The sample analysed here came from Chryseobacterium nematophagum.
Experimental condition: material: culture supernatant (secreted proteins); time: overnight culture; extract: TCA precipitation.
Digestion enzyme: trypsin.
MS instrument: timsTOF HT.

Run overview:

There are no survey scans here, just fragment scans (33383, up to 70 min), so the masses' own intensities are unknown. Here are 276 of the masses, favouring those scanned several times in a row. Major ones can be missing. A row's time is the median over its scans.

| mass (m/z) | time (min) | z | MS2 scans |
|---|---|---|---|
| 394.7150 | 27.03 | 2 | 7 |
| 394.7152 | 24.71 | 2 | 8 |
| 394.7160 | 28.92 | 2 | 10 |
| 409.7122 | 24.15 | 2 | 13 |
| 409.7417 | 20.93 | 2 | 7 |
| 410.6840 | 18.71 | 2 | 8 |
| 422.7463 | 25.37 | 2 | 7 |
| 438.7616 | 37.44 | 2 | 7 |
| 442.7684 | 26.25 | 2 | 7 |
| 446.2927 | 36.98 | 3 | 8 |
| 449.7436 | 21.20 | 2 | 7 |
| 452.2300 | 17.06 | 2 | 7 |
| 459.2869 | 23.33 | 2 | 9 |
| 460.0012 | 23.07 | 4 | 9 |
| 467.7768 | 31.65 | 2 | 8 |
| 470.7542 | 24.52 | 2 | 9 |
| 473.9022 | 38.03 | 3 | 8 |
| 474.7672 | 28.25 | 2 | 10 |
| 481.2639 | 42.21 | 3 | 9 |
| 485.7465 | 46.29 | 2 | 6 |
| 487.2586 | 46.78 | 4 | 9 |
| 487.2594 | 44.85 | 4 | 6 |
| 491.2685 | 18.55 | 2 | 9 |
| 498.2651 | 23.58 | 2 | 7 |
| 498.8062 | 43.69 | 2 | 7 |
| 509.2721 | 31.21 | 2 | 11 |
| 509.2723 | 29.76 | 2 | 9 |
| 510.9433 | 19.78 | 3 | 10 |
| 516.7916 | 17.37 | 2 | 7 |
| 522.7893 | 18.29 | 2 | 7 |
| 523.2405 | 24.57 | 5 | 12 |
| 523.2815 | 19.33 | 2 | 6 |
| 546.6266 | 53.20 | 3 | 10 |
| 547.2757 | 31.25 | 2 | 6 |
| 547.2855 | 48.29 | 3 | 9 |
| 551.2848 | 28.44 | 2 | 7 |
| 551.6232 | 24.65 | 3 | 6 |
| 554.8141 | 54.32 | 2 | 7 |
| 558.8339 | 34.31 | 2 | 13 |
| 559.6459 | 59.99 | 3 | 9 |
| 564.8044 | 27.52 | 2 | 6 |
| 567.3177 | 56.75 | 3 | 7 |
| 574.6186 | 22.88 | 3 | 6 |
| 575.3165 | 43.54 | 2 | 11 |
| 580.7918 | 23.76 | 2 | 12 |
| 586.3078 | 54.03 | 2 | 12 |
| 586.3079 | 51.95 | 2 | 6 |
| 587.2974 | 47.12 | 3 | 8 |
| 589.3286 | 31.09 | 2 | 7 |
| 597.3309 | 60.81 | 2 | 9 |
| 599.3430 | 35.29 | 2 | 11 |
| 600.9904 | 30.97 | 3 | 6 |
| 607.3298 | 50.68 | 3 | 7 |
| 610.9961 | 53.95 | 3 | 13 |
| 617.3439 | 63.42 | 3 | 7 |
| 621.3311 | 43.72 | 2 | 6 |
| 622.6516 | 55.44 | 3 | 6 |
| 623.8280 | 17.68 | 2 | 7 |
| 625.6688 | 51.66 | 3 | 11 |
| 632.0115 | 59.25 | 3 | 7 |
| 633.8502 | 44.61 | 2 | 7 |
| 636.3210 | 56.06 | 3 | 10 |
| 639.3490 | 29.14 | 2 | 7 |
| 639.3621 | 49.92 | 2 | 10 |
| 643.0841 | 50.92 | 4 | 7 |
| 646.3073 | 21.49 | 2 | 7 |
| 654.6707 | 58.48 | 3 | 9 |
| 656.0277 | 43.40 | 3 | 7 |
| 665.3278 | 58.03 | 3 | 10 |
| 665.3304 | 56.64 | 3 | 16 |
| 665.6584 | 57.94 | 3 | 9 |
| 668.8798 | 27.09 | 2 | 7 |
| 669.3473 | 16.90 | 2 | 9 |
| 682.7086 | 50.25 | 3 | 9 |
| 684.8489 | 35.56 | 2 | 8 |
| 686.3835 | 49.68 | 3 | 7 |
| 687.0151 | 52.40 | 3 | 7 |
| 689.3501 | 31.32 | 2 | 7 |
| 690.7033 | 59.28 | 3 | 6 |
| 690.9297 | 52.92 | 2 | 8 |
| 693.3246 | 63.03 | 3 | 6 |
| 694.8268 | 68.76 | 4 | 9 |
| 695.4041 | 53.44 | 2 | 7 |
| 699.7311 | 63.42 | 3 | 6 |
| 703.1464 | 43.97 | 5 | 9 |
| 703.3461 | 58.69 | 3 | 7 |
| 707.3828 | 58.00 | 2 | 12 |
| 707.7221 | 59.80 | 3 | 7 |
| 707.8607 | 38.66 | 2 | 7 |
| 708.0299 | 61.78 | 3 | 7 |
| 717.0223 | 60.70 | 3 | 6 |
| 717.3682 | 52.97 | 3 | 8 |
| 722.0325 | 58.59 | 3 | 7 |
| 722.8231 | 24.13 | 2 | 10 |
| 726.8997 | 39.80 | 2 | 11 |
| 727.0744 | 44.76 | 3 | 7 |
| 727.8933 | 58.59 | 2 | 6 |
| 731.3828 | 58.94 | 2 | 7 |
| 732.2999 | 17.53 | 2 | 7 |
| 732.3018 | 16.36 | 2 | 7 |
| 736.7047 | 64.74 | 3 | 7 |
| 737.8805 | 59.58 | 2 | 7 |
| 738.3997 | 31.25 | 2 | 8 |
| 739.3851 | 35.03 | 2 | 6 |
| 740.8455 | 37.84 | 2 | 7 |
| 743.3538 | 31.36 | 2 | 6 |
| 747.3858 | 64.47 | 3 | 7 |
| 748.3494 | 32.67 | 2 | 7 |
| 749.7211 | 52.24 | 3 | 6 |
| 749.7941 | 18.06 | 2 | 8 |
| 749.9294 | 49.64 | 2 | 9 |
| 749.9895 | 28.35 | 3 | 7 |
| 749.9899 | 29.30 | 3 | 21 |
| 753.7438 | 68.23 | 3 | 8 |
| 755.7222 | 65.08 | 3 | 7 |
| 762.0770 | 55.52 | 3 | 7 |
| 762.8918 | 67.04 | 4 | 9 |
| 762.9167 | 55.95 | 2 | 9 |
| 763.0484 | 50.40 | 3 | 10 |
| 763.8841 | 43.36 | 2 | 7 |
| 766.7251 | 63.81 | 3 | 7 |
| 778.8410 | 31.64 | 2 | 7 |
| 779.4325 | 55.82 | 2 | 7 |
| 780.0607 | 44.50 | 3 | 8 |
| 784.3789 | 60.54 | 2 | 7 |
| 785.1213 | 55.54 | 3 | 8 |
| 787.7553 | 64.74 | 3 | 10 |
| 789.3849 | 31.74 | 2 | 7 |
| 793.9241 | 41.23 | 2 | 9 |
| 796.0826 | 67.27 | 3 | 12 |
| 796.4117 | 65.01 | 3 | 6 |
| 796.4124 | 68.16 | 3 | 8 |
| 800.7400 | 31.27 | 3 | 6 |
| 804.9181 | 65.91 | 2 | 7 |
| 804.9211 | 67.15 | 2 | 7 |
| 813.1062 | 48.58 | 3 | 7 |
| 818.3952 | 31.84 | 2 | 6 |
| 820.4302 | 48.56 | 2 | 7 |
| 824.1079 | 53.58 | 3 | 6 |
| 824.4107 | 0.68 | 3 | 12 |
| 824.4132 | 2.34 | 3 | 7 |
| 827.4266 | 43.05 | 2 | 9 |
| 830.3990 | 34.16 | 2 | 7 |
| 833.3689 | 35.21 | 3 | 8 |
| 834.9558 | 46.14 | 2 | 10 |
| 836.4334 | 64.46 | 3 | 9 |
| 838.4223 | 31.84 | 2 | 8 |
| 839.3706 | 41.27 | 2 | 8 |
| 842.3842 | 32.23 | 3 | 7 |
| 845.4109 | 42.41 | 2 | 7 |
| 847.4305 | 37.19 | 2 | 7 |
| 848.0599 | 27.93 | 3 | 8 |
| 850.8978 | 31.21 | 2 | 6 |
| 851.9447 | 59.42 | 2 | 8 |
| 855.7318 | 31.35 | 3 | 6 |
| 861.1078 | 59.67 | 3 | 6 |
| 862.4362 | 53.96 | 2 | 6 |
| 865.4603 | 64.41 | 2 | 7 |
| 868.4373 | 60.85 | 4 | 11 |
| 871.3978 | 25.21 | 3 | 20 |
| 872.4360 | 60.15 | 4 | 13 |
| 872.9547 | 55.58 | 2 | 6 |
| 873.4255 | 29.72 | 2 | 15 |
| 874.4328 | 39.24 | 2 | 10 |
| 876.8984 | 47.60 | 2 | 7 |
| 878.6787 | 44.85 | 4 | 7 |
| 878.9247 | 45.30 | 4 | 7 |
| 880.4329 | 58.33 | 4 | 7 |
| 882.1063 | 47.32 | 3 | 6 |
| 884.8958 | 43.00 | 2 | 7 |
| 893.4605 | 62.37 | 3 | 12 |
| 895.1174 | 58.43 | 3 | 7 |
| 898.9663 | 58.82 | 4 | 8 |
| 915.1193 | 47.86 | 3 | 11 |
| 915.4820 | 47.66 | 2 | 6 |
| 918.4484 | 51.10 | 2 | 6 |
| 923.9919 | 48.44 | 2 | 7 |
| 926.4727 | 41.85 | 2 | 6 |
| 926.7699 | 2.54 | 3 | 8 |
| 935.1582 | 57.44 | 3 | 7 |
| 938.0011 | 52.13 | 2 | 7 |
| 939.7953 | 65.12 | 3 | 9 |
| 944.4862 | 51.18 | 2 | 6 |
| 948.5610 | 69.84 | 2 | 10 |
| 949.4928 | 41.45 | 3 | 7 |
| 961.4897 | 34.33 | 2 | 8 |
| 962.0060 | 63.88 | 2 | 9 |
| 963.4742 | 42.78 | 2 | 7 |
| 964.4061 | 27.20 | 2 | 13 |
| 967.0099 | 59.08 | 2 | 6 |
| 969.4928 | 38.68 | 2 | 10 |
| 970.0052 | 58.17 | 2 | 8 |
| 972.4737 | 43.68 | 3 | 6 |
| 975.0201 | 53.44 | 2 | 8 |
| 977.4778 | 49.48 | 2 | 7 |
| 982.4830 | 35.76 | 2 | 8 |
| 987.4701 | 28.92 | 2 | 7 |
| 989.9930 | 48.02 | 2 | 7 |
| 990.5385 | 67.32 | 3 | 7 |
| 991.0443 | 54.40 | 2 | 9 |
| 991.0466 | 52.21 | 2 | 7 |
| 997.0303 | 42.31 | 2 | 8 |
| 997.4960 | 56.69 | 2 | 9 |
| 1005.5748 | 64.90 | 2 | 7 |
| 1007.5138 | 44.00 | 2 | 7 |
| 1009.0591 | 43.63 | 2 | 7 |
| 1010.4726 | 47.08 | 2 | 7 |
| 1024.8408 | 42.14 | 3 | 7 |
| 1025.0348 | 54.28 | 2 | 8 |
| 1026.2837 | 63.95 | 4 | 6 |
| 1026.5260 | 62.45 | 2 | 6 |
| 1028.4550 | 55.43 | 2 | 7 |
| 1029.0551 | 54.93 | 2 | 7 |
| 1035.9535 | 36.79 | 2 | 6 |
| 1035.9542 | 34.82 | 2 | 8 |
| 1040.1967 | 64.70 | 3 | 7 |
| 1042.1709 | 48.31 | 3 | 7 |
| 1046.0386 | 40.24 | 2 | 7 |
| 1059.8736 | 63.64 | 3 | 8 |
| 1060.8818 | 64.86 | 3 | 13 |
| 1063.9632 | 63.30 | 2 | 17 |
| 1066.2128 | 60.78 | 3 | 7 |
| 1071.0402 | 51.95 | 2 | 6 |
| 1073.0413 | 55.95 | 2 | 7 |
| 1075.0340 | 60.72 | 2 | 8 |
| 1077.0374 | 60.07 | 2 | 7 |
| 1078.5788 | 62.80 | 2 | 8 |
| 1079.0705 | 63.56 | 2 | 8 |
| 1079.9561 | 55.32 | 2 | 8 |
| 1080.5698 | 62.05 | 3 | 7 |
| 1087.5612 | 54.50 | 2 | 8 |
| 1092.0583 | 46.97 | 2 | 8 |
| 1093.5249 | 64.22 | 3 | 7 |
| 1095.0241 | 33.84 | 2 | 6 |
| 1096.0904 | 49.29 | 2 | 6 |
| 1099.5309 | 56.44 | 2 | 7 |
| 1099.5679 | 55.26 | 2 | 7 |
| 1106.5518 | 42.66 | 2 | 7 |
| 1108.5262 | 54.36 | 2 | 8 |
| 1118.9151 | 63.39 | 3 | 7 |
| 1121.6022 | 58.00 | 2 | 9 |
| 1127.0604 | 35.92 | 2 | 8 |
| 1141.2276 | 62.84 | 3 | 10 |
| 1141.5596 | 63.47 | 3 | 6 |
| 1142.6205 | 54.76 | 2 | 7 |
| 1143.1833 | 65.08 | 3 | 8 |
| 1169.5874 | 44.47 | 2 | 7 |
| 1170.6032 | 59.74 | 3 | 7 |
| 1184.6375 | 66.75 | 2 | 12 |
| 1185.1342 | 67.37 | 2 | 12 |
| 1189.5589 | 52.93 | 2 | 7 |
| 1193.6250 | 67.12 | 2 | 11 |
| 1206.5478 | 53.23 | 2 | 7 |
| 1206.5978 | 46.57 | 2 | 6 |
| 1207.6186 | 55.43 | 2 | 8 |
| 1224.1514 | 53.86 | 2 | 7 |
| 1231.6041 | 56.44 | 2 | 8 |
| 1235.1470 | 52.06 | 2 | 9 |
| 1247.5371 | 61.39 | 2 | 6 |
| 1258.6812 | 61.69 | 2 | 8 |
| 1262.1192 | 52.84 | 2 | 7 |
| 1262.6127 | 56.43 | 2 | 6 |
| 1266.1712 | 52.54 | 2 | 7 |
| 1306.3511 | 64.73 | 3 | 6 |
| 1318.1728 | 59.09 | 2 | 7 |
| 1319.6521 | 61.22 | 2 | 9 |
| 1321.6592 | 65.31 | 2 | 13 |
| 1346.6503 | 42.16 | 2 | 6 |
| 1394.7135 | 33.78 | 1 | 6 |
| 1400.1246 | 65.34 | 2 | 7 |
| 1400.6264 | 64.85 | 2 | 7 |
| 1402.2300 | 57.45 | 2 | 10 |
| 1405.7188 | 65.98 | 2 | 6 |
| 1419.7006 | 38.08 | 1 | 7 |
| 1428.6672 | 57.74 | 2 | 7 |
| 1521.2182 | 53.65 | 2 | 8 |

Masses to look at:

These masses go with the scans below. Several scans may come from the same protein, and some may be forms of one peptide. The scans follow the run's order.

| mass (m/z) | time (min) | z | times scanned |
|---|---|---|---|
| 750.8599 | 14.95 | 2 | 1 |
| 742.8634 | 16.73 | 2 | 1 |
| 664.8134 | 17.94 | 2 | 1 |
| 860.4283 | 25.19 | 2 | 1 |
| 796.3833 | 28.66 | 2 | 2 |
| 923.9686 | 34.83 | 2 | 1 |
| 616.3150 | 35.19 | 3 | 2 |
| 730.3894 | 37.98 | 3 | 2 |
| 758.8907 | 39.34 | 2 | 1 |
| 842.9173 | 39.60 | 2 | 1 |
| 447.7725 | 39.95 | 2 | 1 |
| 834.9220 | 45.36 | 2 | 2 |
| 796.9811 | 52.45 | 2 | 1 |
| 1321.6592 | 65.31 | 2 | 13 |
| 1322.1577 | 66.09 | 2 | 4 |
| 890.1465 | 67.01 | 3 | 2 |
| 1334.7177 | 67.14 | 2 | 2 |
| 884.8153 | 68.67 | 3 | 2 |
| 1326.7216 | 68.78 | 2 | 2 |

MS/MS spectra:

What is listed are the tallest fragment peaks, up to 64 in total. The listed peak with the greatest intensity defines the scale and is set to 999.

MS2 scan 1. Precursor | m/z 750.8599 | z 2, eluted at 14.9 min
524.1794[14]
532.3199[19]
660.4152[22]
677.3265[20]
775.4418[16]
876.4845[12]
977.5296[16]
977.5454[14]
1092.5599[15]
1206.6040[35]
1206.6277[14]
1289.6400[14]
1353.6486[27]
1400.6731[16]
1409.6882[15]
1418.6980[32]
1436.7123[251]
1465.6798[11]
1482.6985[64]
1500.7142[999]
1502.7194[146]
Marked peaks:
532.3199,y4
660.4152,y5
775.4418,y6
876.4845,y7
977.5296,y8
1092.5599,y9
1206.6040,y10
1353.6486,y11
677.3265,y11^2+
524.1794,b4
1289.6400,y11-CH4SO
1500.7142,precursor
Sequence: FM[+15.9949]NDTTDKTQKR [0.90]
Source protein: Uncharacterized protein (D1632_12115, A0A3M7L8M7)

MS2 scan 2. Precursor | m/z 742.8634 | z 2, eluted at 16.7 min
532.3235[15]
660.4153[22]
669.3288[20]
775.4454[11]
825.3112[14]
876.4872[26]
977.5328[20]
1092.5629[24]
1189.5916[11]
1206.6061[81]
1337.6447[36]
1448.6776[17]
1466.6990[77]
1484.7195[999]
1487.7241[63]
Against scan 1, this peptide measures about 15.99 Da lighter. Recurring here: scan 1's y4, y5, y6, y7, y8, y9 and y10. Shifted by that mass, divided by the ion's charge: scan 1's y11 to 1337.6447, y11^2+ to 669.3288.
Marked peaks:
532.3235,y4
660.4153,y5
775.4454,y6
876.4872,y7
977.5328,y8
1092.5629,y9
1206.6061,y10
1337.6447,y11
669.3288,y11^2+
825.3112,b7
1189.5916,y10-NH3
1484.7195,precursor
Sequence: FMNDTTDKTQKR [0.99]
Source protein: Uncharacterized protein (D1632_12115, A0A3M7L8M7)

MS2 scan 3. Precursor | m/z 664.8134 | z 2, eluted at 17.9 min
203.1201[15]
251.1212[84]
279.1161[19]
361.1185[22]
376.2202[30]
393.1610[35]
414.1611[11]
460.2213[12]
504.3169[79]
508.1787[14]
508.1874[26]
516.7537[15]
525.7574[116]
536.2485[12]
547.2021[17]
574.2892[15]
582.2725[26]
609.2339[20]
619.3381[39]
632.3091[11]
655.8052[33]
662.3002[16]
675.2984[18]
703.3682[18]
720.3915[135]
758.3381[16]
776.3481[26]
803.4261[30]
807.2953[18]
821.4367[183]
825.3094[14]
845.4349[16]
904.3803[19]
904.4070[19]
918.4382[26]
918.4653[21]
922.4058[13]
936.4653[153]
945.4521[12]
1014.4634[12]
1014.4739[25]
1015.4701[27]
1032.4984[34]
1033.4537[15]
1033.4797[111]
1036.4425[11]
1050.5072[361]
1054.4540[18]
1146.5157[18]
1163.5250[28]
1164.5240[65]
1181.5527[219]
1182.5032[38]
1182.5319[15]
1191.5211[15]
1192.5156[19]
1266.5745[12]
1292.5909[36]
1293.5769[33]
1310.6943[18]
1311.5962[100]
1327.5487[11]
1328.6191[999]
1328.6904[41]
Compared with scan 2, the neutral mass is about 156.10 Da lighter. The peaks in common include scan 2's b7. Shifted by that mass: that scan's y4 to 376.2202 (y3 here), y5 to 504.3169 (y4 here), y6 to 619.3381 (y5 here), y7 to 720.3915 (y6 here), y8 to 821.4367 (y7 here).
Marked peaks:
376.2202,y3
504.3169,y4
619.3381,y5
720.3915,y6
821.4367,y7
936.4653,y8
1050.5072,y9
525.7574,y9^2+
1181.5527,y10
279.1161,b2
393.1610,b3
508.1874,b4
609.2339,b5
825.3094,b7
1054.4540,b9
1182.5032,b10
703.3682,y6-NH3
803.4261,y7-H2O
460.2213,y8-NH3^2+
1032.4984,y9-H2O
1033.4797,y9-NH3
516.7537,y9-H2O^2+
1164.5240,y10-NH3
582.2725,y10-H2O^2+
807.2953,b7-H2O
1036.4425,b9-H2O
251.1212,a2
655.8052,precursor-H2O^2+
1328.6191,precursor
361.1185,internal MND
Sequence: FMNDTTDKTQK [0.99]
Source protein: Uncharacterized protein (D1632_12115, A0A3M7L8M7)

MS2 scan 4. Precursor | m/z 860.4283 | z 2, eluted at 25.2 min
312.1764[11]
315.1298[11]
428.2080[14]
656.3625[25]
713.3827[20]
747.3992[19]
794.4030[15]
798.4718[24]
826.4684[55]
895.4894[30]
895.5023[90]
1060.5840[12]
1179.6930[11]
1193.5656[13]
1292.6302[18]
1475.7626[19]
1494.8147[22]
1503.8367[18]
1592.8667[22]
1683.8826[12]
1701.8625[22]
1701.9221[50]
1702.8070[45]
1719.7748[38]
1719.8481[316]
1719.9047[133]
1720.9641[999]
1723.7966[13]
Marked peaks:
1193.5656,y9
1292.6302,y10
315.1298,b3
428.2080,b4
794.4030,y13-NH3^2+
1719.8481,precursor
Sequence: DQAIVEHFNNNYKK [0.60] or another sequence or form [0.40]
Source protein: Uncharacterized protein (D1632_12115, A0A3M7L8M7), if the peptide is right
Likely interfering peptide: KVGEELGIPHHLVHR (2+), giving y2 312.1764, b6 656.3625, b7 713.3827, b8 826.4684, y7 895.5023, b10 1060.5840, y14 1592.8667

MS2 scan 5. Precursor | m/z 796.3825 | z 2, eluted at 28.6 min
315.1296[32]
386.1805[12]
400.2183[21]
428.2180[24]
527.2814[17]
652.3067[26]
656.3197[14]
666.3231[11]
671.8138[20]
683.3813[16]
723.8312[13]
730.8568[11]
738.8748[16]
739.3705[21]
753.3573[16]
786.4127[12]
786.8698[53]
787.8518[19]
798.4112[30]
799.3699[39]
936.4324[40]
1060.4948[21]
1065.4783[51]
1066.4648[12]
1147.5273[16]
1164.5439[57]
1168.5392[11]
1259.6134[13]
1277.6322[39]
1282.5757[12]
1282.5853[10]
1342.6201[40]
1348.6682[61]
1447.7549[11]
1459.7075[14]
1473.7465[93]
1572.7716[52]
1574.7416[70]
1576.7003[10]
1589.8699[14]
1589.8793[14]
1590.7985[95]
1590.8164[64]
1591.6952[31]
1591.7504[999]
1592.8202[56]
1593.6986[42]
Marked peaks:
652.3067,y5
799.3699,y6
936.4324,y7
1065.4783,y8
1164.5439,y9
1277.6322,y10
1348.6682,y11
738.8748,y12^2+
315.1296,b3
428.2180,b4
527.2814,b5
656.3197,b6
1168.5392,b10
1282.5853,b11
1147.5273,y9-NH3
1259.6134,y10-H2O
666.3231,y11-NH3^2+
1459.7075,y12-NH3
400.2183,a4
1591.7504,precursor
739.3705,y12^2+ M+1
Sequence: DQAIVEHFNNNYK [0.99]
Source protein: Uncharacterized protein (D1632_12115, A0A3M7L8M7)

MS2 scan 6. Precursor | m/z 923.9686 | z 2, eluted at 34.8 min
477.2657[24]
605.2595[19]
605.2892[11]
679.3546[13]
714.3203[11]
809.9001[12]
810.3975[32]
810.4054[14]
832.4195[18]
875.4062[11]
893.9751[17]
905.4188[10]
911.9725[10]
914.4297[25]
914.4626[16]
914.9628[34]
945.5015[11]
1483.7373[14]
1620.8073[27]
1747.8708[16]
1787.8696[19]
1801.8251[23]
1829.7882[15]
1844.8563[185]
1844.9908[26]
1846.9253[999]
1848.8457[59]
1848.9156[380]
Marked peaks:
477.2657,y4
679.3546,y11^2+
810.3975,y13^2+
1747.8708,y14
605.2595,b5
832.4195,b7
945.5015,b8
914.9628,precursor-H2O^2+
1846.9253,precursor
Sequence: VQFDDKVIFYDKSDK [0.90]
Source protein: Uncharacterized protein (D1632_12115, A0A3M7L8M7)

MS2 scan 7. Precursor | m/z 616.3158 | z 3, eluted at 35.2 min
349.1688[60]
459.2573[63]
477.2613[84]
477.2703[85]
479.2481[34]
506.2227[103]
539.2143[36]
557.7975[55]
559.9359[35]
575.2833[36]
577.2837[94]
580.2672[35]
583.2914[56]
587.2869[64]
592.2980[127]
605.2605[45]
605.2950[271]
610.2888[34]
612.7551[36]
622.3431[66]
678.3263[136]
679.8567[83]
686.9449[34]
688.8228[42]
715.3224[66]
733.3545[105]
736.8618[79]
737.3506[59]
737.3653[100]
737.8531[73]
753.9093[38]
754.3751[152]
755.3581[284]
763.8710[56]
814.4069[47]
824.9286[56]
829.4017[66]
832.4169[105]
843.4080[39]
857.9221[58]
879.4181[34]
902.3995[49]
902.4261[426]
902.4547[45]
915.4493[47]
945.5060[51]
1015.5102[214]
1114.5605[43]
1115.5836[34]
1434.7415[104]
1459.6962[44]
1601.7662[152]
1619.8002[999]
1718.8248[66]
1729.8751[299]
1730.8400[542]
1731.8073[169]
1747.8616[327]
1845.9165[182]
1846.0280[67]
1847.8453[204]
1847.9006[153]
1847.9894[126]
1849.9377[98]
The same neutral mass as scan 6, at another charge and at about the same time. Recurring here: that scan's b5, b7, b8, y4 and y14.
Marked peaks:
349.1688,y3
477.2703,y4
592.2980,y5
755.3581,y6
902.4261,y7
1015.5102,y8
1114.5605,y9
557.7975,y9^2+
736.8618,y12^2+
1619.8002,y13
1747.8616,y14
583.2914,y14^3+
605.2605,b5
733.3545,b6
832.4169,b7
945.5060,b8
459.2573,y4-H2O
737.3506,y6-H2O
1601.7662,y13-H2O
1729.8751,y14-H2O
1730.8400,y14-NH3
814.4069,b7-H2O
506.2227,internal FDDK
737.3653,y12^2+ M+1
Sequence: VQFDDKVIFYDKSDK [0.99]
Source protein: Uncharacterized protein (D1632_12115, A0A3M7L8M7)

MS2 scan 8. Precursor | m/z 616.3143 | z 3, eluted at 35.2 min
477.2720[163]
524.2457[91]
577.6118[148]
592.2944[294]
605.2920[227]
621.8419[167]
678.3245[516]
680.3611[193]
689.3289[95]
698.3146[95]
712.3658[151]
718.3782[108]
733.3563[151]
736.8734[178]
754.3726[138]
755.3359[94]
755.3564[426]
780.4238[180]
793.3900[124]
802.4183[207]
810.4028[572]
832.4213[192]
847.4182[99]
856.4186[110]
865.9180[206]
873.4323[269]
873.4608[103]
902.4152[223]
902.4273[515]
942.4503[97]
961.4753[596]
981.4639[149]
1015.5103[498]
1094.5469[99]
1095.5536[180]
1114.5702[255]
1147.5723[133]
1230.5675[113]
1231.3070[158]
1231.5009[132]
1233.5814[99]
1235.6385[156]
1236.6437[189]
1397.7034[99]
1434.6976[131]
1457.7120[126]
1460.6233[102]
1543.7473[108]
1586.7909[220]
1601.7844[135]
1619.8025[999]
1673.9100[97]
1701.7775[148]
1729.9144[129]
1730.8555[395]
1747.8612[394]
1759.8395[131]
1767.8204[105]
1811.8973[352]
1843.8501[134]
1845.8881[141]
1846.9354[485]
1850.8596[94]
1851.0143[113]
Same neutral mass as scan 6, at another charge and at about the same time. Shared peaks include scan 6's b7, y4, y13^2+ and y14.
Marked peaks:
477.2720,y4
592.2944,y5
755.3564,y6
902.4273,y7
1015.5103,y8
1114.5702,y9
621.8419,y10^2+
736.8734,y12^2+
1619.8025,y13
810.4028,y13^2+
1747.8612,y14
733.3563,b6
832.4213,b7
793.3900,b13^2+
1601.7844,y13-H2O
1730.8555,y14-NH3
865.9180,y14-NH3^2+
1846.9354,precursor
Sequence: VQFDDKVIFYDKSDK [0.99]
Source protein: Uncharacterized protein (D1632_12115, A0A3M7L8M7)
Likely interfering peptide: HIHTLAEAYGATVILHTDHC[+57.0215]AK (4+), giving b7 802.4183, b8 873.4608, y8 981.4639, y9 1094.5469

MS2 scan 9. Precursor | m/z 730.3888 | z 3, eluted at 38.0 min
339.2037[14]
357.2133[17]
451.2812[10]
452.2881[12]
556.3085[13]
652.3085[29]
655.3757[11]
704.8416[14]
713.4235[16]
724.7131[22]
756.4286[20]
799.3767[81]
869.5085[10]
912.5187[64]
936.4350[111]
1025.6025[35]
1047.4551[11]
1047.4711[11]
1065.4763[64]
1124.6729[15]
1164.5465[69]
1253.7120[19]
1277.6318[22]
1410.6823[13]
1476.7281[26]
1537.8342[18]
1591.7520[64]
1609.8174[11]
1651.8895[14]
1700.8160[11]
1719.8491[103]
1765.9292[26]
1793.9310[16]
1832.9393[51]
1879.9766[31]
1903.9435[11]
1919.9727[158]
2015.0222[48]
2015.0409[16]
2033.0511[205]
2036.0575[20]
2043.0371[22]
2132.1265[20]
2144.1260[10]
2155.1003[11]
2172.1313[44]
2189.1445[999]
Compared with scan 5, this peptide measures about 597.39 Da heavier. The peaks in common include scan 5's y5, y6, y7, y8, y9 and y10. Shifted by that mass: that scan's b3 to 912.5187 (b9 here), b4 to 1025.6025 (b10 here), b5 to 1124.6729 (b11 here), b6 to 1253.7120 (b12 here), b10 to 1765.9292 (b16 here).
Marked peaks:
652.3085,y5
799.3767,y6
936.4350,y7
1065.4763,y8
1164.5465,y9
1277.6318,y10
1476.7281,y12
1591.7520,y13
1719.8491,y14
1832.9393,y15
1919.9727,y16
2033.0511,y17
2132.1265,y18
357.2133,b4
713.4235,b7
912.5187,b9
1025.6025,b10
1124.6729,b11
1253.7120,b12
1537.8342,b14
1651.8895,b15
1765.9292,b16
1879.9766,b17
2043.0371,b18
1047.4711,y8-H2O
2015.0409,y17-H2O
339.2037,b4-H2O
452.2881,b5-H2O
724.7131,precursor-NH3^3+
2189.1445,precursor
Sequence: GVLSIKDQAIVEHFNNNYK [0.99]
Source protein: Uncharacterized protein (D1632_12115, A0A3M7L8M7)

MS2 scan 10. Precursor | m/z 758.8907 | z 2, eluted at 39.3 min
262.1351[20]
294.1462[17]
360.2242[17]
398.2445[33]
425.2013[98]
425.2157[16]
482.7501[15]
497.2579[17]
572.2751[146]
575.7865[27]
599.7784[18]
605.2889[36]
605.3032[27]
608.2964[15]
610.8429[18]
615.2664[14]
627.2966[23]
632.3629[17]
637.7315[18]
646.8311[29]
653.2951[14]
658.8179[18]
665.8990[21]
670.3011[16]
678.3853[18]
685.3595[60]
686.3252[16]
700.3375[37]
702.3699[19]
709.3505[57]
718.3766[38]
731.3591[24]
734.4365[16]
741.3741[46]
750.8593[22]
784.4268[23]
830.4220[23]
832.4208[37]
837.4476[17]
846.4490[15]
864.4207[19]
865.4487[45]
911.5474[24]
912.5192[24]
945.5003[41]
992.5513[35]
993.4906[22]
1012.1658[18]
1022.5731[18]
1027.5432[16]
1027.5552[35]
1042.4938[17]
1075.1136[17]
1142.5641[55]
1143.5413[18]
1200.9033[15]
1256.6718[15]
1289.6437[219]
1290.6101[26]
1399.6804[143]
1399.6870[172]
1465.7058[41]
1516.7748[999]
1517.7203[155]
Compared with scan 8, the neutral mass is about 330.15 Da lighter. Recurring here: scan 8's b7. Shifted by that mass: scan 8's y5 to 262.1351 (y2 here), y6 to 425.2013 (y3 here), y7 to 572.2751 (y4 here), y8 to 685.3595 (y5 here), y9 to 784.4268 (y6 here).
Marked peaks:
262.1351,y2
425.2013,y3
572.2751,y4
685.3595,y5
784.4268,y6
912.5192,y7
1027.5432,y8
1142.5641,y9
1289.6437,y10
709.3505,y11^2+
832.4208,b7
945.5003,b8
1399.6870,y11-H2O
700.3375,y11-H2O^2+
1516.7748,precursor
Sequence: VQFDDKVIFYDK [0.99]
Source protein: Uncharacterized protein (D1632_12115, A0A3M7L8M7)

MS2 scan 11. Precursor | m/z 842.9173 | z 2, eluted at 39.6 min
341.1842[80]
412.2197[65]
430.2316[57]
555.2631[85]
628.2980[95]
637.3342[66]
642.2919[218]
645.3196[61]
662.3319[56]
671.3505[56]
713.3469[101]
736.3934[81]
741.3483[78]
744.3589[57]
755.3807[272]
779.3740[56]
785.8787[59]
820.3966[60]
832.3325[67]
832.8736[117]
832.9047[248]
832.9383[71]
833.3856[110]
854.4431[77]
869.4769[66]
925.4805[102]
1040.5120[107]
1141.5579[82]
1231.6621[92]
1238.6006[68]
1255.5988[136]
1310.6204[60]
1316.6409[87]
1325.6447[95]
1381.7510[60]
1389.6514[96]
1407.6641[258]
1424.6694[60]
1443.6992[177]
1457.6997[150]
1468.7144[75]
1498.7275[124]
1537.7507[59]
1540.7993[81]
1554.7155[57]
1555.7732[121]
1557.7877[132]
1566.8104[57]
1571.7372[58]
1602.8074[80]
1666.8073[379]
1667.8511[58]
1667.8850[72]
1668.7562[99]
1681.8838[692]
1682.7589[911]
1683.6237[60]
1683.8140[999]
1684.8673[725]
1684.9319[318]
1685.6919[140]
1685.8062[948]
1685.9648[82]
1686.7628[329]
Marked peaks:
555.2631,y5
642.2919,y6
755.3807,y7
854.4431,y8
925.4805,y9
1040.5120,y10
1141.5579,y11
1255.5988,y12
628.2980,y12^2+
1498.7275,y15
430.2316,b5
645.3196,b7
741.3483,y15-NH3^2+
341.1842,b4-H2O
412.2197,b5-H2O
1316.6409,b14-H2O
Sequence: SVTAANTDAVLSGFGM[+15.9949]K [0.99]
Source protein: 3-dehydroquinate dehydratase (aroQ, A0A3M7LG33)

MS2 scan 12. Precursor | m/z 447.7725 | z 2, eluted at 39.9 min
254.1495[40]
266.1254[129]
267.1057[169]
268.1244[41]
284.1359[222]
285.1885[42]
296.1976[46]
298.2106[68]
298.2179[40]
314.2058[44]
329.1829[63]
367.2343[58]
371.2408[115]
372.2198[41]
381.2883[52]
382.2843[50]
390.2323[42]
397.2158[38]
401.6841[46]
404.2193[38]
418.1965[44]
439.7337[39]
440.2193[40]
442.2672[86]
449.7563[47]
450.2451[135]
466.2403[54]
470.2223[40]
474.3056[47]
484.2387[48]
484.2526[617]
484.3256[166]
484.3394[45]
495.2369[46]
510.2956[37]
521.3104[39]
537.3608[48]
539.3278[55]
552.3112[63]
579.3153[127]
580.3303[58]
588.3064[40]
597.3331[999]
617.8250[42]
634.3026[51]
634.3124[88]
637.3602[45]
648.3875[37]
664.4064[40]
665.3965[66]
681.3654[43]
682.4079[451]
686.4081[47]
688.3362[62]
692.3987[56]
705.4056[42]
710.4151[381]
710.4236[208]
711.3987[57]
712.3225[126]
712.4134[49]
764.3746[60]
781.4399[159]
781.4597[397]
Marked peaks:
284.1359,y2
397.2158,y3
484.2526,y4
597.3331,y5
710.4236,y6
781.4597,y7
298.2106,b3
266.1254,y2-H2O
267.1057,y2-NH3
466.2403,y4-H2O
579.3153,y5-H2O
692.3987,y6-H2O
296.1976,internal ILS-H2O
314.2058,internal ILS
329.1829,internal SIQ
442.2672,internal LSIQ
Sequence: LAILSIQH [0.99]
Source protein: 3-dehydroquinate dehydratase (aroQ, A0A3M7LG33)

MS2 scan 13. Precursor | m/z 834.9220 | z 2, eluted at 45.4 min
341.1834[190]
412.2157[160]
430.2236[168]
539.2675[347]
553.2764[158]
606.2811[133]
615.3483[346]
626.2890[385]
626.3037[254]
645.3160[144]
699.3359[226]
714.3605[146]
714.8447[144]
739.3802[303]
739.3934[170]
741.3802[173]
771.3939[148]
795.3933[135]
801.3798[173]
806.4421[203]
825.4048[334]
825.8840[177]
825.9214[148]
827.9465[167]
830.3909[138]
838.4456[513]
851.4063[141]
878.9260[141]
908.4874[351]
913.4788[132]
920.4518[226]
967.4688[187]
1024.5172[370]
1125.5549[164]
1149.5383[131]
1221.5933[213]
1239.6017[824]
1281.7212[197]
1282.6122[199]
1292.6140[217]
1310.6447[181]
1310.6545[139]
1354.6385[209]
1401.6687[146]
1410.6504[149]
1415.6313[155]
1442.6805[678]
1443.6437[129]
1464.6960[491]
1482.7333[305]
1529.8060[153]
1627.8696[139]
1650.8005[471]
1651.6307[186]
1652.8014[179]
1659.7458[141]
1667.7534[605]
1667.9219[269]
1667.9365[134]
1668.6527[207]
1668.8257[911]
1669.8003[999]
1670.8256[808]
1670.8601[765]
Compared with scan 11, the neutral mass is about 15.99 Da lighter. The peaks in common include scan 11's b5 and b7. Shifted by that mass: scan 11's y5 to 539.2675, y6 to 626.3037, y7 to 739.3802, y8 to 838.4456, y10 to 1024.5172.
Marked peaks:
539.2675,y5
626.3037,y6
739.3802,y7
838.4456,y8
1024.5172,y10
1125.5549,y11
1239.6017,y12
1310.6447,y13
1482.7333,y15
430.2236,b5
645.3160,b7
1221.5933,y12-H2O
1292.6140,y13-H2O
1464.6960,y15-H2O
341.1834,b4-H2O
412.2157,b5-H2O
825.9214,precursor-H2O^2+
1668.8257,precursor
Sequence: SVTAANTDAVLSGFGMK [0.99]
Source protein: 3-dehydroquinate dehydratase (aroQ, A0A3M7LG33)

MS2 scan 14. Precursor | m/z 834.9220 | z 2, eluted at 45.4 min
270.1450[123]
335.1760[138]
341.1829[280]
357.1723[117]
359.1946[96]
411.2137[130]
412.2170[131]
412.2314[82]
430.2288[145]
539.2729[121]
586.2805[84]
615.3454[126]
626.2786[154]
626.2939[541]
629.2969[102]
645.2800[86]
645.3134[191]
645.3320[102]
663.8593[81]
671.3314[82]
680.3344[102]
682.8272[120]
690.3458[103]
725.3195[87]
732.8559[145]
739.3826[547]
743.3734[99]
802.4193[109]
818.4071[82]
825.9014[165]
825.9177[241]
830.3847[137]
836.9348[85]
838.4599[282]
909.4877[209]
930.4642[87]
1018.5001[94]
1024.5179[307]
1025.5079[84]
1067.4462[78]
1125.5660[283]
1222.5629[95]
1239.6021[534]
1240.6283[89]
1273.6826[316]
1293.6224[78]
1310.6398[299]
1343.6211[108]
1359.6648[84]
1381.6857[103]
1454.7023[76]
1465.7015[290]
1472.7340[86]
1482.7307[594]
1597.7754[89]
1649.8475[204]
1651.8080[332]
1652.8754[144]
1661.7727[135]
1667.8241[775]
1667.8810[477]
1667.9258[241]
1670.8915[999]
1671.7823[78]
Same precursor as scan 13 and at about the same time. Recurring here: that scan's y6, y7, y8, y10, y11, y12, y13 and y15.
Marked peaks:
335.1760,y3
539.2729,y5
626.2939,y6
739.3826,y7
838.4599,y8
909.4877,y9
1024.5179,y10
1125.5660,y11
1239.6021,y12
1310.6398,y13
1381.6857,y14
1482.7307,y15
359.1946,b4
430.2288,b5
645.3134,b7
930.4642,b10
411.2137,y8-NH3^2+
1222.5629,y12-NH3
1293.6224,y13-NH3
682.8272,y14-NH3^2+
1465.7015,y15-NH3
732.8559,y15-H2O^2+
270.1450,b3-H2O
341.1829,b4-H2O
412.2170,b5-H2O
1025.5079,b11-H2O
825.9177,precursor-H2O^2+
Sequence: SVTAANTDAVLSGFGMK [0.99]
Source protein: 3-dehydroquinate dehydratase (aroQ, A0A3M7LG33)

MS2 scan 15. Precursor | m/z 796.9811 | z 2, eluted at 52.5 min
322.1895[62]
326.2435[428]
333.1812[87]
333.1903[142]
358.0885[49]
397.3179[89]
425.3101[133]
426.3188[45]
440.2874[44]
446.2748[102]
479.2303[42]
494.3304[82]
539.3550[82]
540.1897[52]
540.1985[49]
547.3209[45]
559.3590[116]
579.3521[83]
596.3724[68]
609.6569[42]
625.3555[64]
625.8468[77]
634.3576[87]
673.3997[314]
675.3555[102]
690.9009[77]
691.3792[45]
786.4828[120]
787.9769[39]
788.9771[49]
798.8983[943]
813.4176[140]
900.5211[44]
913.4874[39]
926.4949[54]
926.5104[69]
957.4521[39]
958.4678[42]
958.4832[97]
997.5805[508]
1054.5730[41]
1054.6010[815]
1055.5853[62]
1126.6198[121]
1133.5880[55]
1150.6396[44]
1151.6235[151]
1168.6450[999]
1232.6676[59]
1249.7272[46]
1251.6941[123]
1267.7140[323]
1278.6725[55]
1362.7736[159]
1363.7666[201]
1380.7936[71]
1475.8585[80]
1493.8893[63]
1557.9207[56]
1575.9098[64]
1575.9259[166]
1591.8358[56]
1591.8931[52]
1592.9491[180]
Marked peaks:
333.1903,y3
446.2748,y4
559.3590,y5
673.3997,y6
786.4828,y7
900.5211,y8
997.5805,y9
1054.6010,y10
1168.6450,y11
1267.7140,y12
634.3576,y12^2+
1380.7936,y13
690.9009,y13^2+
1493.8893,y14
326.2435,b3
425.3101,b4
539.3550,b5
596.3724,b6
1150.6396,y11-H2O
1151.6235,y11-NH3
625.3555,y12-H2O^2+
625.8468,y12-NH3^2+
1362.7736,y13-H2O
1363.7666,y13-NH3
1475.8585,y14-H2O
579.3521,b6-NH3
397.3179,a4
787.9769,precursor-H2O^2+
1592.9491,precursor
440.2874,internal LIVN
Sequence: VLIVNGPNLNLLGTR [0.99]
Source protein: 3-dehydroquinate dehydratase (aroQ, A0A3M7LG33)

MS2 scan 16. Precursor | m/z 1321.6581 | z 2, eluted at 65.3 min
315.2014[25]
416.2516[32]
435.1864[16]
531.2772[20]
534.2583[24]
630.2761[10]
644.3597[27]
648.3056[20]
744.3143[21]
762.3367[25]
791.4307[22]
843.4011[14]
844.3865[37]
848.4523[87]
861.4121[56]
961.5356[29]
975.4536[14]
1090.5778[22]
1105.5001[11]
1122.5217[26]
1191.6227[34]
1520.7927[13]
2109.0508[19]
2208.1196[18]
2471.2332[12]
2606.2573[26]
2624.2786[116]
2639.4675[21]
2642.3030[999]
Marked peaks:
315.2014,y3
416.2516,y4
531.2772,y5
644.3597,y6
791.4307,y7
848.4523,y8
961.5356,y9
1090.5778,y10
1191.6227,y11
1520.7927,y14
2109.0508,y19
2208.1196,y20
435.1864,b4
534.2583,b5
648.3056,b6
762.3367,b7
861.4121,b8
975.4536,b9
1122.5217,b10
843.4011,b8-H2O
844.3865,b8-NH3
1105.5001,b10-NH3
2642.3030,precursor
Sequence: ATFDVNNVNFTDLTELGFLDTPAK [0.99]
Source protein: Uncharacterized protein (D1632_12115, A0A3M7L8M7)

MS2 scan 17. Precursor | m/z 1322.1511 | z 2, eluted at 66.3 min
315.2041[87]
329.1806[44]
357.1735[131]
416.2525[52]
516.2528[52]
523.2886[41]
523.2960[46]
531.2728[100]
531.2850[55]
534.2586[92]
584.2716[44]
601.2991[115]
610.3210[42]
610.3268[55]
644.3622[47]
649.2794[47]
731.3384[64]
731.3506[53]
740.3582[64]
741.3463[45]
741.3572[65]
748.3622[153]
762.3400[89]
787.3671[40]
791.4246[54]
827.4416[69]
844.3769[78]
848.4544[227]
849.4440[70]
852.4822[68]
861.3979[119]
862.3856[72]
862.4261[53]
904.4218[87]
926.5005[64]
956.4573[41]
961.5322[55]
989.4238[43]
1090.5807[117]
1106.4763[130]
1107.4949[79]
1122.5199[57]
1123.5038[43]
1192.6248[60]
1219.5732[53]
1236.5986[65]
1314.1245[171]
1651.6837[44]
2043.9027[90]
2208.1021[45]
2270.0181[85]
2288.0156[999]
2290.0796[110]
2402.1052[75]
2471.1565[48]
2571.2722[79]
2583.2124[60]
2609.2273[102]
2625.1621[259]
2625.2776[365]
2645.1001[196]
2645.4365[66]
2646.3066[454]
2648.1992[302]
Relative to scan 16, the neutral mass is about 0.99 Da heavier. Recurring here: scan 16's y3, y4, y5, y6, y7, y8, y9 and y10. Moved by the same mass: that scan's b6 to 649.2794, b8 to 862.3856, b10 to 1123.5038.
Marked peaks:
315.2041,y3
416.2525,y4
531.2728,y5
644.3622,y6
791.4246,y7
848.4544,y8
961.5322,y9
1090.5807,y10
2471.1565,y22
534.2586,b5
649.2794,b6
862.3856,b8
1123.5038,b10
516.2528,b5-H2O
844.3769,b8-H2O
1106.4763,b10-NH3
Sequence: ATFDVN[+0.9840]NVNFTDLTELGFLDTPAK [0.50] or ATFDVNNVN[+0.9840]FTDLTELGFLDTPAK [0.25] or ATFDVNNVNFTDLTELGFLDTPAK selected as M+1 [0.10] or another sequence or form [0.15]
Source protein: Uncharacterized protein (D1632_12115, A0A3M7L8M7)

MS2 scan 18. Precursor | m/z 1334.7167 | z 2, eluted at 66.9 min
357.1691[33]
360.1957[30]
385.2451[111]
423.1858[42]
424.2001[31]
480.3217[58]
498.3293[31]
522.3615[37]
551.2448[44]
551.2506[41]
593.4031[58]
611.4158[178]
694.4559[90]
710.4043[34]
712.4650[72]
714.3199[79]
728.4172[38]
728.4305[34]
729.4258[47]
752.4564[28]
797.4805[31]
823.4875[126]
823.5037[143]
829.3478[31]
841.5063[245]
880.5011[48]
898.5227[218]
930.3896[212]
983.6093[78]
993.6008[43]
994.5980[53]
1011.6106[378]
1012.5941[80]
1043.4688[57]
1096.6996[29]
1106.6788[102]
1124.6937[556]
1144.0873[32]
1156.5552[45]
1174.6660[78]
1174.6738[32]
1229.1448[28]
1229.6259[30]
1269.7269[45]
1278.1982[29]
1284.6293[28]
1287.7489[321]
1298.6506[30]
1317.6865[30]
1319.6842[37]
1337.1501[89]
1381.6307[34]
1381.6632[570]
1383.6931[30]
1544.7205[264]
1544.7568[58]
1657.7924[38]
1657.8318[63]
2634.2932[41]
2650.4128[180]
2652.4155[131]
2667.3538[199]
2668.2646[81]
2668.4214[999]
Marked peaks:
423.1858,y3
551.2506,y4
714.3199,y5
829.3478,y6
930.3896,y7
1043.4688,y8
1156.5552,y9
1284.6293,y10
1381.6632,y11
1544.7205,y12
1657.8318,y13
385.2451,b4
498.3293,b5
611.4158,b6
712.4650,b7
841.5063,b8
898.5227,b9
1011.6106,b10
1124.6937,b11
1287.7489,b12
480.3217,b5-H2O
593.4031,b6-H2O
694.4559,b7-H2O
823.4875,b8-H2O
880.5011,b9-H2O
993.6008,b10-H2O
1106.6788,b11-H2O
1269.7269,b12-H2O
983.6093,a10
1096.6996,a11
2668.4214,precursor
994.5980,b10-H2O M+1
Sequence: IASLILTEGLIYPQLLTDYQM[+15.9949]EK [0.99]
Source protein: Uncharacterized protein (D1632_12115, A0A3M7L8M7)

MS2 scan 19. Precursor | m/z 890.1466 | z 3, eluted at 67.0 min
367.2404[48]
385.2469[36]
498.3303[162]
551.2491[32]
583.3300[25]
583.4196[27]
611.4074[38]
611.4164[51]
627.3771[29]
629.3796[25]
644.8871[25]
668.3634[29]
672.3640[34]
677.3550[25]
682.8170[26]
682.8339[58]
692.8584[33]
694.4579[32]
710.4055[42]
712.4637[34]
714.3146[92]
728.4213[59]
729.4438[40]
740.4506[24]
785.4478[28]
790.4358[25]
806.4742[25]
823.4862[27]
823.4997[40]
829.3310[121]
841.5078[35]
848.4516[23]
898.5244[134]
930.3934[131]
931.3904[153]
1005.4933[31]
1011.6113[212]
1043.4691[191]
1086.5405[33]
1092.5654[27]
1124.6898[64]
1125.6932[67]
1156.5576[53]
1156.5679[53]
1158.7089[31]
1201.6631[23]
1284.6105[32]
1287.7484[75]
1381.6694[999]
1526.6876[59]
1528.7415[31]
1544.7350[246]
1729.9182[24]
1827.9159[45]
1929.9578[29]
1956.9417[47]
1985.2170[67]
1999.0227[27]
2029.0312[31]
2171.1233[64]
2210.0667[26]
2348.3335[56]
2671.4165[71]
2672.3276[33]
Same neutral mass as scan 18, in a different charge state and at about the same time. The peaks in common include scan 18's y5, y6, y7, y8, y9, y10, y11 and y12.
Marked peaks:
551.2491,y4
714.3146,y5
829.3310,y6
930.3934,y7
1043.4691,y8
1156.5576,y9
1284.6105,y10
1381.6694,y11
1544.7350,y12
1827.9159,y15
1956.9417,y16
2171.1233,y18
385.2469,b4
498.3303,b5
611.4164,b6
712.4637,b7
841.5078,b8
898.5244,b9
1011.6113,b10
1124.6898,b11
1287.7484,b12
1092.5654,y9-CH4SO
682.8170,y11-NH3^2+
367.2404,b4-H2O
694.4579,b7-H2O
823.4862,b8-H2O
583.4196,a6
668.3634,internal PQLLTD
931.3904,y7 M+1
1125.6932,b11 M+1
Sequence: IASLILTEGLIYPQLLTDYQM[+15.9949]EK [0.99]
Source protein: Uncharacterized protein (D1632_12115, A0A3M7L8M7)

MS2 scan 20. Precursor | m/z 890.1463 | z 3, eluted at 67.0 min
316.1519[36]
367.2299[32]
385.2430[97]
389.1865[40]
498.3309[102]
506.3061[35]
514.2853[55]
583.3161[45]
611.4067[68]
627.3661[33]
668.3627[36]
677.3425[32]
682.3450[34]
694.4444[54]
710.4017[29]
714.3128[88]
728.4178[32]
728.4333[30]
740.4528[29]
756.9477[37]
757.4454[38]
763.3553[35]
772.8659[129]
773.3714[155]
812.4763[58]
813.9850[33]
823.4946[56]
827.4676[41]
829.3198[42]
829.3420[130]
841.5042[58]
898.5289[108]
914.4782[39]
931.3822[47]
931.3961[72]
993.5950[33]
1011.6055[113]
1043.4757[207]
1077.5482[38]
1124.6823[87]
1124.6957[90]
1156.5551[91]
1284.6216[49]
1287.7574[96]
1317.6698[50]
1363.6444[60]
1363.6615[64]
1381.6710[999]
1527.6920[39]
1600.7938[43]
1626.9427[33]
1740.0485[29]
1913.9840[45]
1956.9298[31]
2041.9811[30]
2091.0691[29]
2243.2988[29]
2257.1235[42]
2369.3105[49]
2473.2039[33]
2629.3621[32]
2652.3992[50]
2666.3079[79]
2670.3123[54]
The same precursor as scan 19 and at about the same time. Shared peaks include scan 19's b12, y5, y6, y8, y9, y10, y11 and y16.
Marked peaks:
714.3128,y5
829.3420,y6
1043.4757,y8
1156.5551,y9
1284.6216,y10
1381.6710,y11
772.8659,y12^2+
914.4782,y15^2+
1956.9298,y16
385.2430,b4
498.3309,b5
611.4067,b6
841.5042,b8
898.5289,b9
1011.6055,b10
1124.6957,b11
1287.7574,b12
1317.6698,y11-CH4SO
1363.6615,y11-H2O
682.3450,y11-H2O^2+
1527.6920,y12-NH3
1077.5482,y18-NH3^2+
367.2299,b4-H2O
694.4444,b7-H2O
823.4946,b8-H2O
993.5950,b10-H2O
668.3627,internal PQLLTD
773.3714,y12^2+ M+1
Sequence: IASLILTEGLIYPQLLTDYQM[+15.9949]EK [0.99]
Source protein: Uncharacterized protein (D1632_12115, A0A3M7L8M7)

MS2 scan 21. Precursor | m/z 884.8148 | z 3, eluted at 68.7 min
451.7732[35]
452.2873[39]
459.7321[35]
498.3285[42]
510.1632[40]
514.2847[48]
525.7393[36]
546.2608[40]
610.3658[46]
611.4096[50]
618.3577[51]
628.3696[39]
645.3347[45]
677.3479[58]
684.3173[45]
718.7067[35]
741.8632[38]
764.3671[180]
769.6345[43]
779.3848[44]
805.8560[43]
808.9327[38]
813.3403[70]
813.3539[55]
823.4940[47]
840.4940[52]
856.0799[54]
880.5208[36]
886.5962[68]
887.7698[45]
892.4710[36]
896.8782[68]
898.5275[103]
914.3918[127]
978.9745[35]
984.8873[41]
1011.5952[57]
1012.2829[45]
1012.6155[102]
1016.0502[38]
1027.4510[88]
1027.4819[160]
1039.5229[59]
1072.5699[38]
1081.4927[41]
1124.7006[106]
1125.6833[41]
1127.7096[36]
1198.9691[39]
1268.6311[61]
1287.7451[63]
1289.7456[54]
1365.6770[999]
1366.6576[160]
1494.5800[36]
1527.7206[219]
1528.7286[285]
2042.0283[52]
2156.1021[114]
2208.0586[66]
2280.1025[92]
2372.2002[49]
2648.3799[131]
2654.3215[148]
Against scan 20, this peptide measures about 15.99 Da lighter. The peaks in common include scan 20's b5, b6, b9, b10, b11 and b12. Moved by the same mass: that scan's y6 to 813.3403, y8 to 1027.4819, y10 to 1268.6311, y11 to 1365.6770.
Marked peaks:
813.3403,y6
914.3918,y7
1027.4819,y8
1268.6311,y10
1365.6770,y11
1528.7286,y12
2042.0283,y17
498.3285,b5
611.4096,b6
898.5275,b9
1011.5952,b10
1124.7006,b11
1287.7451,b12
823.4940,b8-H2O
880.5208,b9-H2O
452.2873,internal PQLL
Sequence: IASLILTEGLIYPQLLTDYQMEK [0.90]
Source protein: Uncharacterized protein (D1632_12115, A0A3M7L8M7)

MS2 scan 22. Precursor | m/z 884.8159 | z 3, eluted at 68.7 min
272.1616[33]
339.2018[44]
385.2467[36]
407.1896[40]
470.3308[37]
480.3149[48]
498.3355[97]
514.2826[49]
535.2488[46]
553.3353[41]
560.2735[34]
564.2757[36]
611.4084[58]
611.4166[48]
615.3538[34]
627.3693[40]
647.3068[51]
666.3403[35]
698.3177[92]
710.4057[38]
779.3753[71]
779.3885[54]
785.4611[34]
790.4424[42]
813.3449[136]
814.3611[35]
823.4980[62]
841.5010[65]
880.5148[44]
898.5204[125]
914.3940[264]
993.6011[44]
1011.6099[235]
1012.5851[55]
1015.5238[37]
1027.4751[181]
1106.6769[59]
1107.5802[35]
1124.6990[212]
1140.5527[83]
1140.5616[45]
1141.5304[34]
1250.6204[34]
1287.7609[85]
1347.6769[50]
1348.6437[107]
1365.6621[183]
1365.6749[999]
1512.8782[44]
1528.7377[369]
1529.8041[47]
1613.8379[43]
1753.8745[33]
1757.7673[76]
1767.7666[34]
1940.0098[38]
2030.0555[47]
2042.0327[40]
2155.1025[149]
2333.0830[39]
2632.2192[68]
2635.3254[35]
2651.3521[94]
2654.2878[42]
Same precursor as scan 21 and at about the same time. Shared peaks include scan 21's b11, b12, y6, y7, y8, y11, y12 and y17.
Marked peaks:
407.1896,y3
535.2488,y4
698.3177,y5
813.3449,y6
914.3940,y7
1027.4751,y8
1140.5616,y9
1365.6749,y11
1528.7377,y12
2042.0327,y17
2155.1025,y18
272.1616,b3
385.2467,b4
498.3355,b5
611.4166,b6
841.5010,b8
898.5204,b9
1011.6099,b10
1124.6990,b11
1287.7609,b12
1512.8782,b14
1250.6204,y10-H2O
1347.6769,y11-H2O
1348.6437,y11-NH3
480.3149,b5-H2O
823.4980,b8-H2O
880.5148,b9-H2O
993.6011,b10-H2O
1106.6769,b11-H2O
470.3308,a5
339.2018,internal PQL
553.3353,internal PQLLT
Sequence: IASLILTEGLIYPQLLTDYQMEK [0.99]
Source protein: Uncharacterized protein (D1632_12115, A0A3M7L8M7)

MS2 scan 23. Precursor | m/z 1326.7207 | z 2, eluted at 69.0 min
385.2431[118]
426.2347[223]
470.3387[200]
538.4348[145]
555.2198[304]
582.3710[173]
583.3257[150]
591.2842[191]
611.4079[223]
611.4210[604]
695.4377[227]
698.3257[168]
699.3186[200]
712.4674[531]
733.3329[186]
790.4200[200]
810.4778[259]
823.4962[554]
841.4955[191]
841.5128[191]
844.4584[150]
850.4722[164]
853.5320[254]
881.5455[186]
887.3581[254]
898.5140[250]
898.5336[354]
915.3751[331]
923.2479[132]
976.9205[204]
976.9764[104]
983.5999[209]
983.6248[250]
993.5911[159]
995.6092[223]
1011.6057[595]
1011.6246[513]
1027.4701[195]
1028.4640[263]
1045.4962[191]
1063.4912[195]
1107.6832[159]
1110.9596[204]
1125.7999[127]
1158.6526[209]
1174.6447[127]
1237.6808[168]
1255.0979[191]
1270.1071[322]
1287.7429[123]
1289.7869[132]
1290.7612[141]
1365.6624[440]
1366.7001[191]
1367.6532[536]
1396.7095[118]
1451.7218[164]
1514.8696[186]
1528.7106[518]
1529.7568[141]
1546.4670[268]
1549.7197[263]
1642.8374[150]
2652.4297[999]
The same neutral mass as scan 22, in a different charge state and at about the same time. Shared peaks include scan 22's b8, b9, b10, b12, y5, y8, y11 and y12.
Marked peaks:
698.3257,y5
1027.4701,y8
1365.6624,y11
1528.7106,y12
385.2431,b4
611.4079,b6
712.4674,b7
841.4955,b8
898.5336,b9
1011.6057,b10
1287.7429,b12
823.4962,b8-H2O
993.5911,b10-H2O
Sequence: IASLILTEGLIYPQLLTDYQMEK [0.90]
Source protein: Uncharacterized protein (D1632_12115, A0A3M7L8M7)

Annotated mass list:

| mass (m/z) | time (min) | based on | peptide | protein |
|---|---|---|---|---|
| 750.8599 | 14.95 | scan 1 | FM[+15.9949]NDTTDKTQKR | Uncharacterized protein (A0A3M7L8M7) |
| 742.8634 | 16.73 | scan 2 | FMNDTTDKTQKR | Uncharacterized protein (A0A3M7L8M7) |
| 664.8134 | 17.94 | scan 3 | FMNDTTDKTQK | Uncharacterized protein (A0A3M7L8M7) |
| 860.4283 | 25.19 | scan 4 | DQAIVEHFNNNYKK (uncertain) | Uncharacterized protein (A0A3M7L8M7), if the peptide is right |
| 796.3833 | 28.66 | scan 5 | DQAIVEHFNNNYK | Uncharacterized protein (A0A3M7L8M7) |
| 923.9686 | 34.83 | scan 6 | VQFDDKVIFYDKSDK | Uncharacterized protein (A0A3M7L8M7) |
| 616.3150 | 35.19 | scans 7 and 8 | VQFDDKVIFYDKSDK | Uncharacterized protein (A0A3M7L8M7) |
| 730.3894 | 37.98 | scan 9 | GVLSIKDQAIVEHFNNNYK | Uncharacterized protein (A0A3M7L8M7) |
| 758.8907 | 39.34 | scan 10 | VQFDDKVIFYDK | Uncharacterized protein (A0A3M7L8M7) |
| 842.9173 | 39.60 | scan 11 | SVTAANTDAVLSGFGM[+15.9949]K | aroQ |
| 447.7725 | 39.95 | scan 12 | LAILSIQH | aroQ |
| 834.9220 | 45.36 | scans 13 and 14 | SVTAANTDAVLSGFGMK | aroQ |
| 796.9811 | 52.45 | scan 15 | VLIVNGPNLNLLGTR | aroQ |
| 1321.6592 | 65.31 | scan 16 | ATFDVNNVNFTDLTELGFLDTPAK | Uncharacterized protein (A0A3M7L8M7) |
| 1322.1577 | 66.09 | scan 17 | ATFDVN[+0.9840]NVNFTDLTELGFLDTPAK (modification uncertain) | Uncharacterized protein (A0A3M7L8M7) |
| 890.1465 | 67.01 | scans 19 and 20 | IASLILTEGLIYPQLLTDYQM[+15.9949]EK | Uncharacterized protein (A0A3M7L8M7) |
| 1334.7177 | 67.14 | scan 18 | IASLILTEGLIYPQLLTDYQM[+15.9949]EK | Uncharacterized protein (A0A3M7L8M7) |
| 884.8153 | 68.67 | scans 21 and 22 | IASLILTEGLIYPQLLTDYQMEK | Uncharacterized protein (A0A3M7L8M7) |
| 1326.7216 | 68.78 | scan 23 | IASLILTEGLIYPQLLTDYQMEK | Uncharacterized protein (A0A3M7L8M7) |

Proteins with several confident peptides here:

- Scans 1, 2, 3, 5, 6, 7, 8, 9, 10, 16, 17, 18, 19, 20, 21, 22 and 23: 8 peptides of Uncharacterized protein (D1632_12115, A0A3M7L8M7). These scans cover residues 23-41, 59-108 and 118-141 of its 192 residues. Scan 4 may belong here too.
- Scans 11, 12, 13, 14 and 15: 3 peptides of 3-dehydroquinate dehydratase (aroQ, A0A3M7LG33). These scans cover residues 3-17, 109-125 and 129-136 of its 136 residues.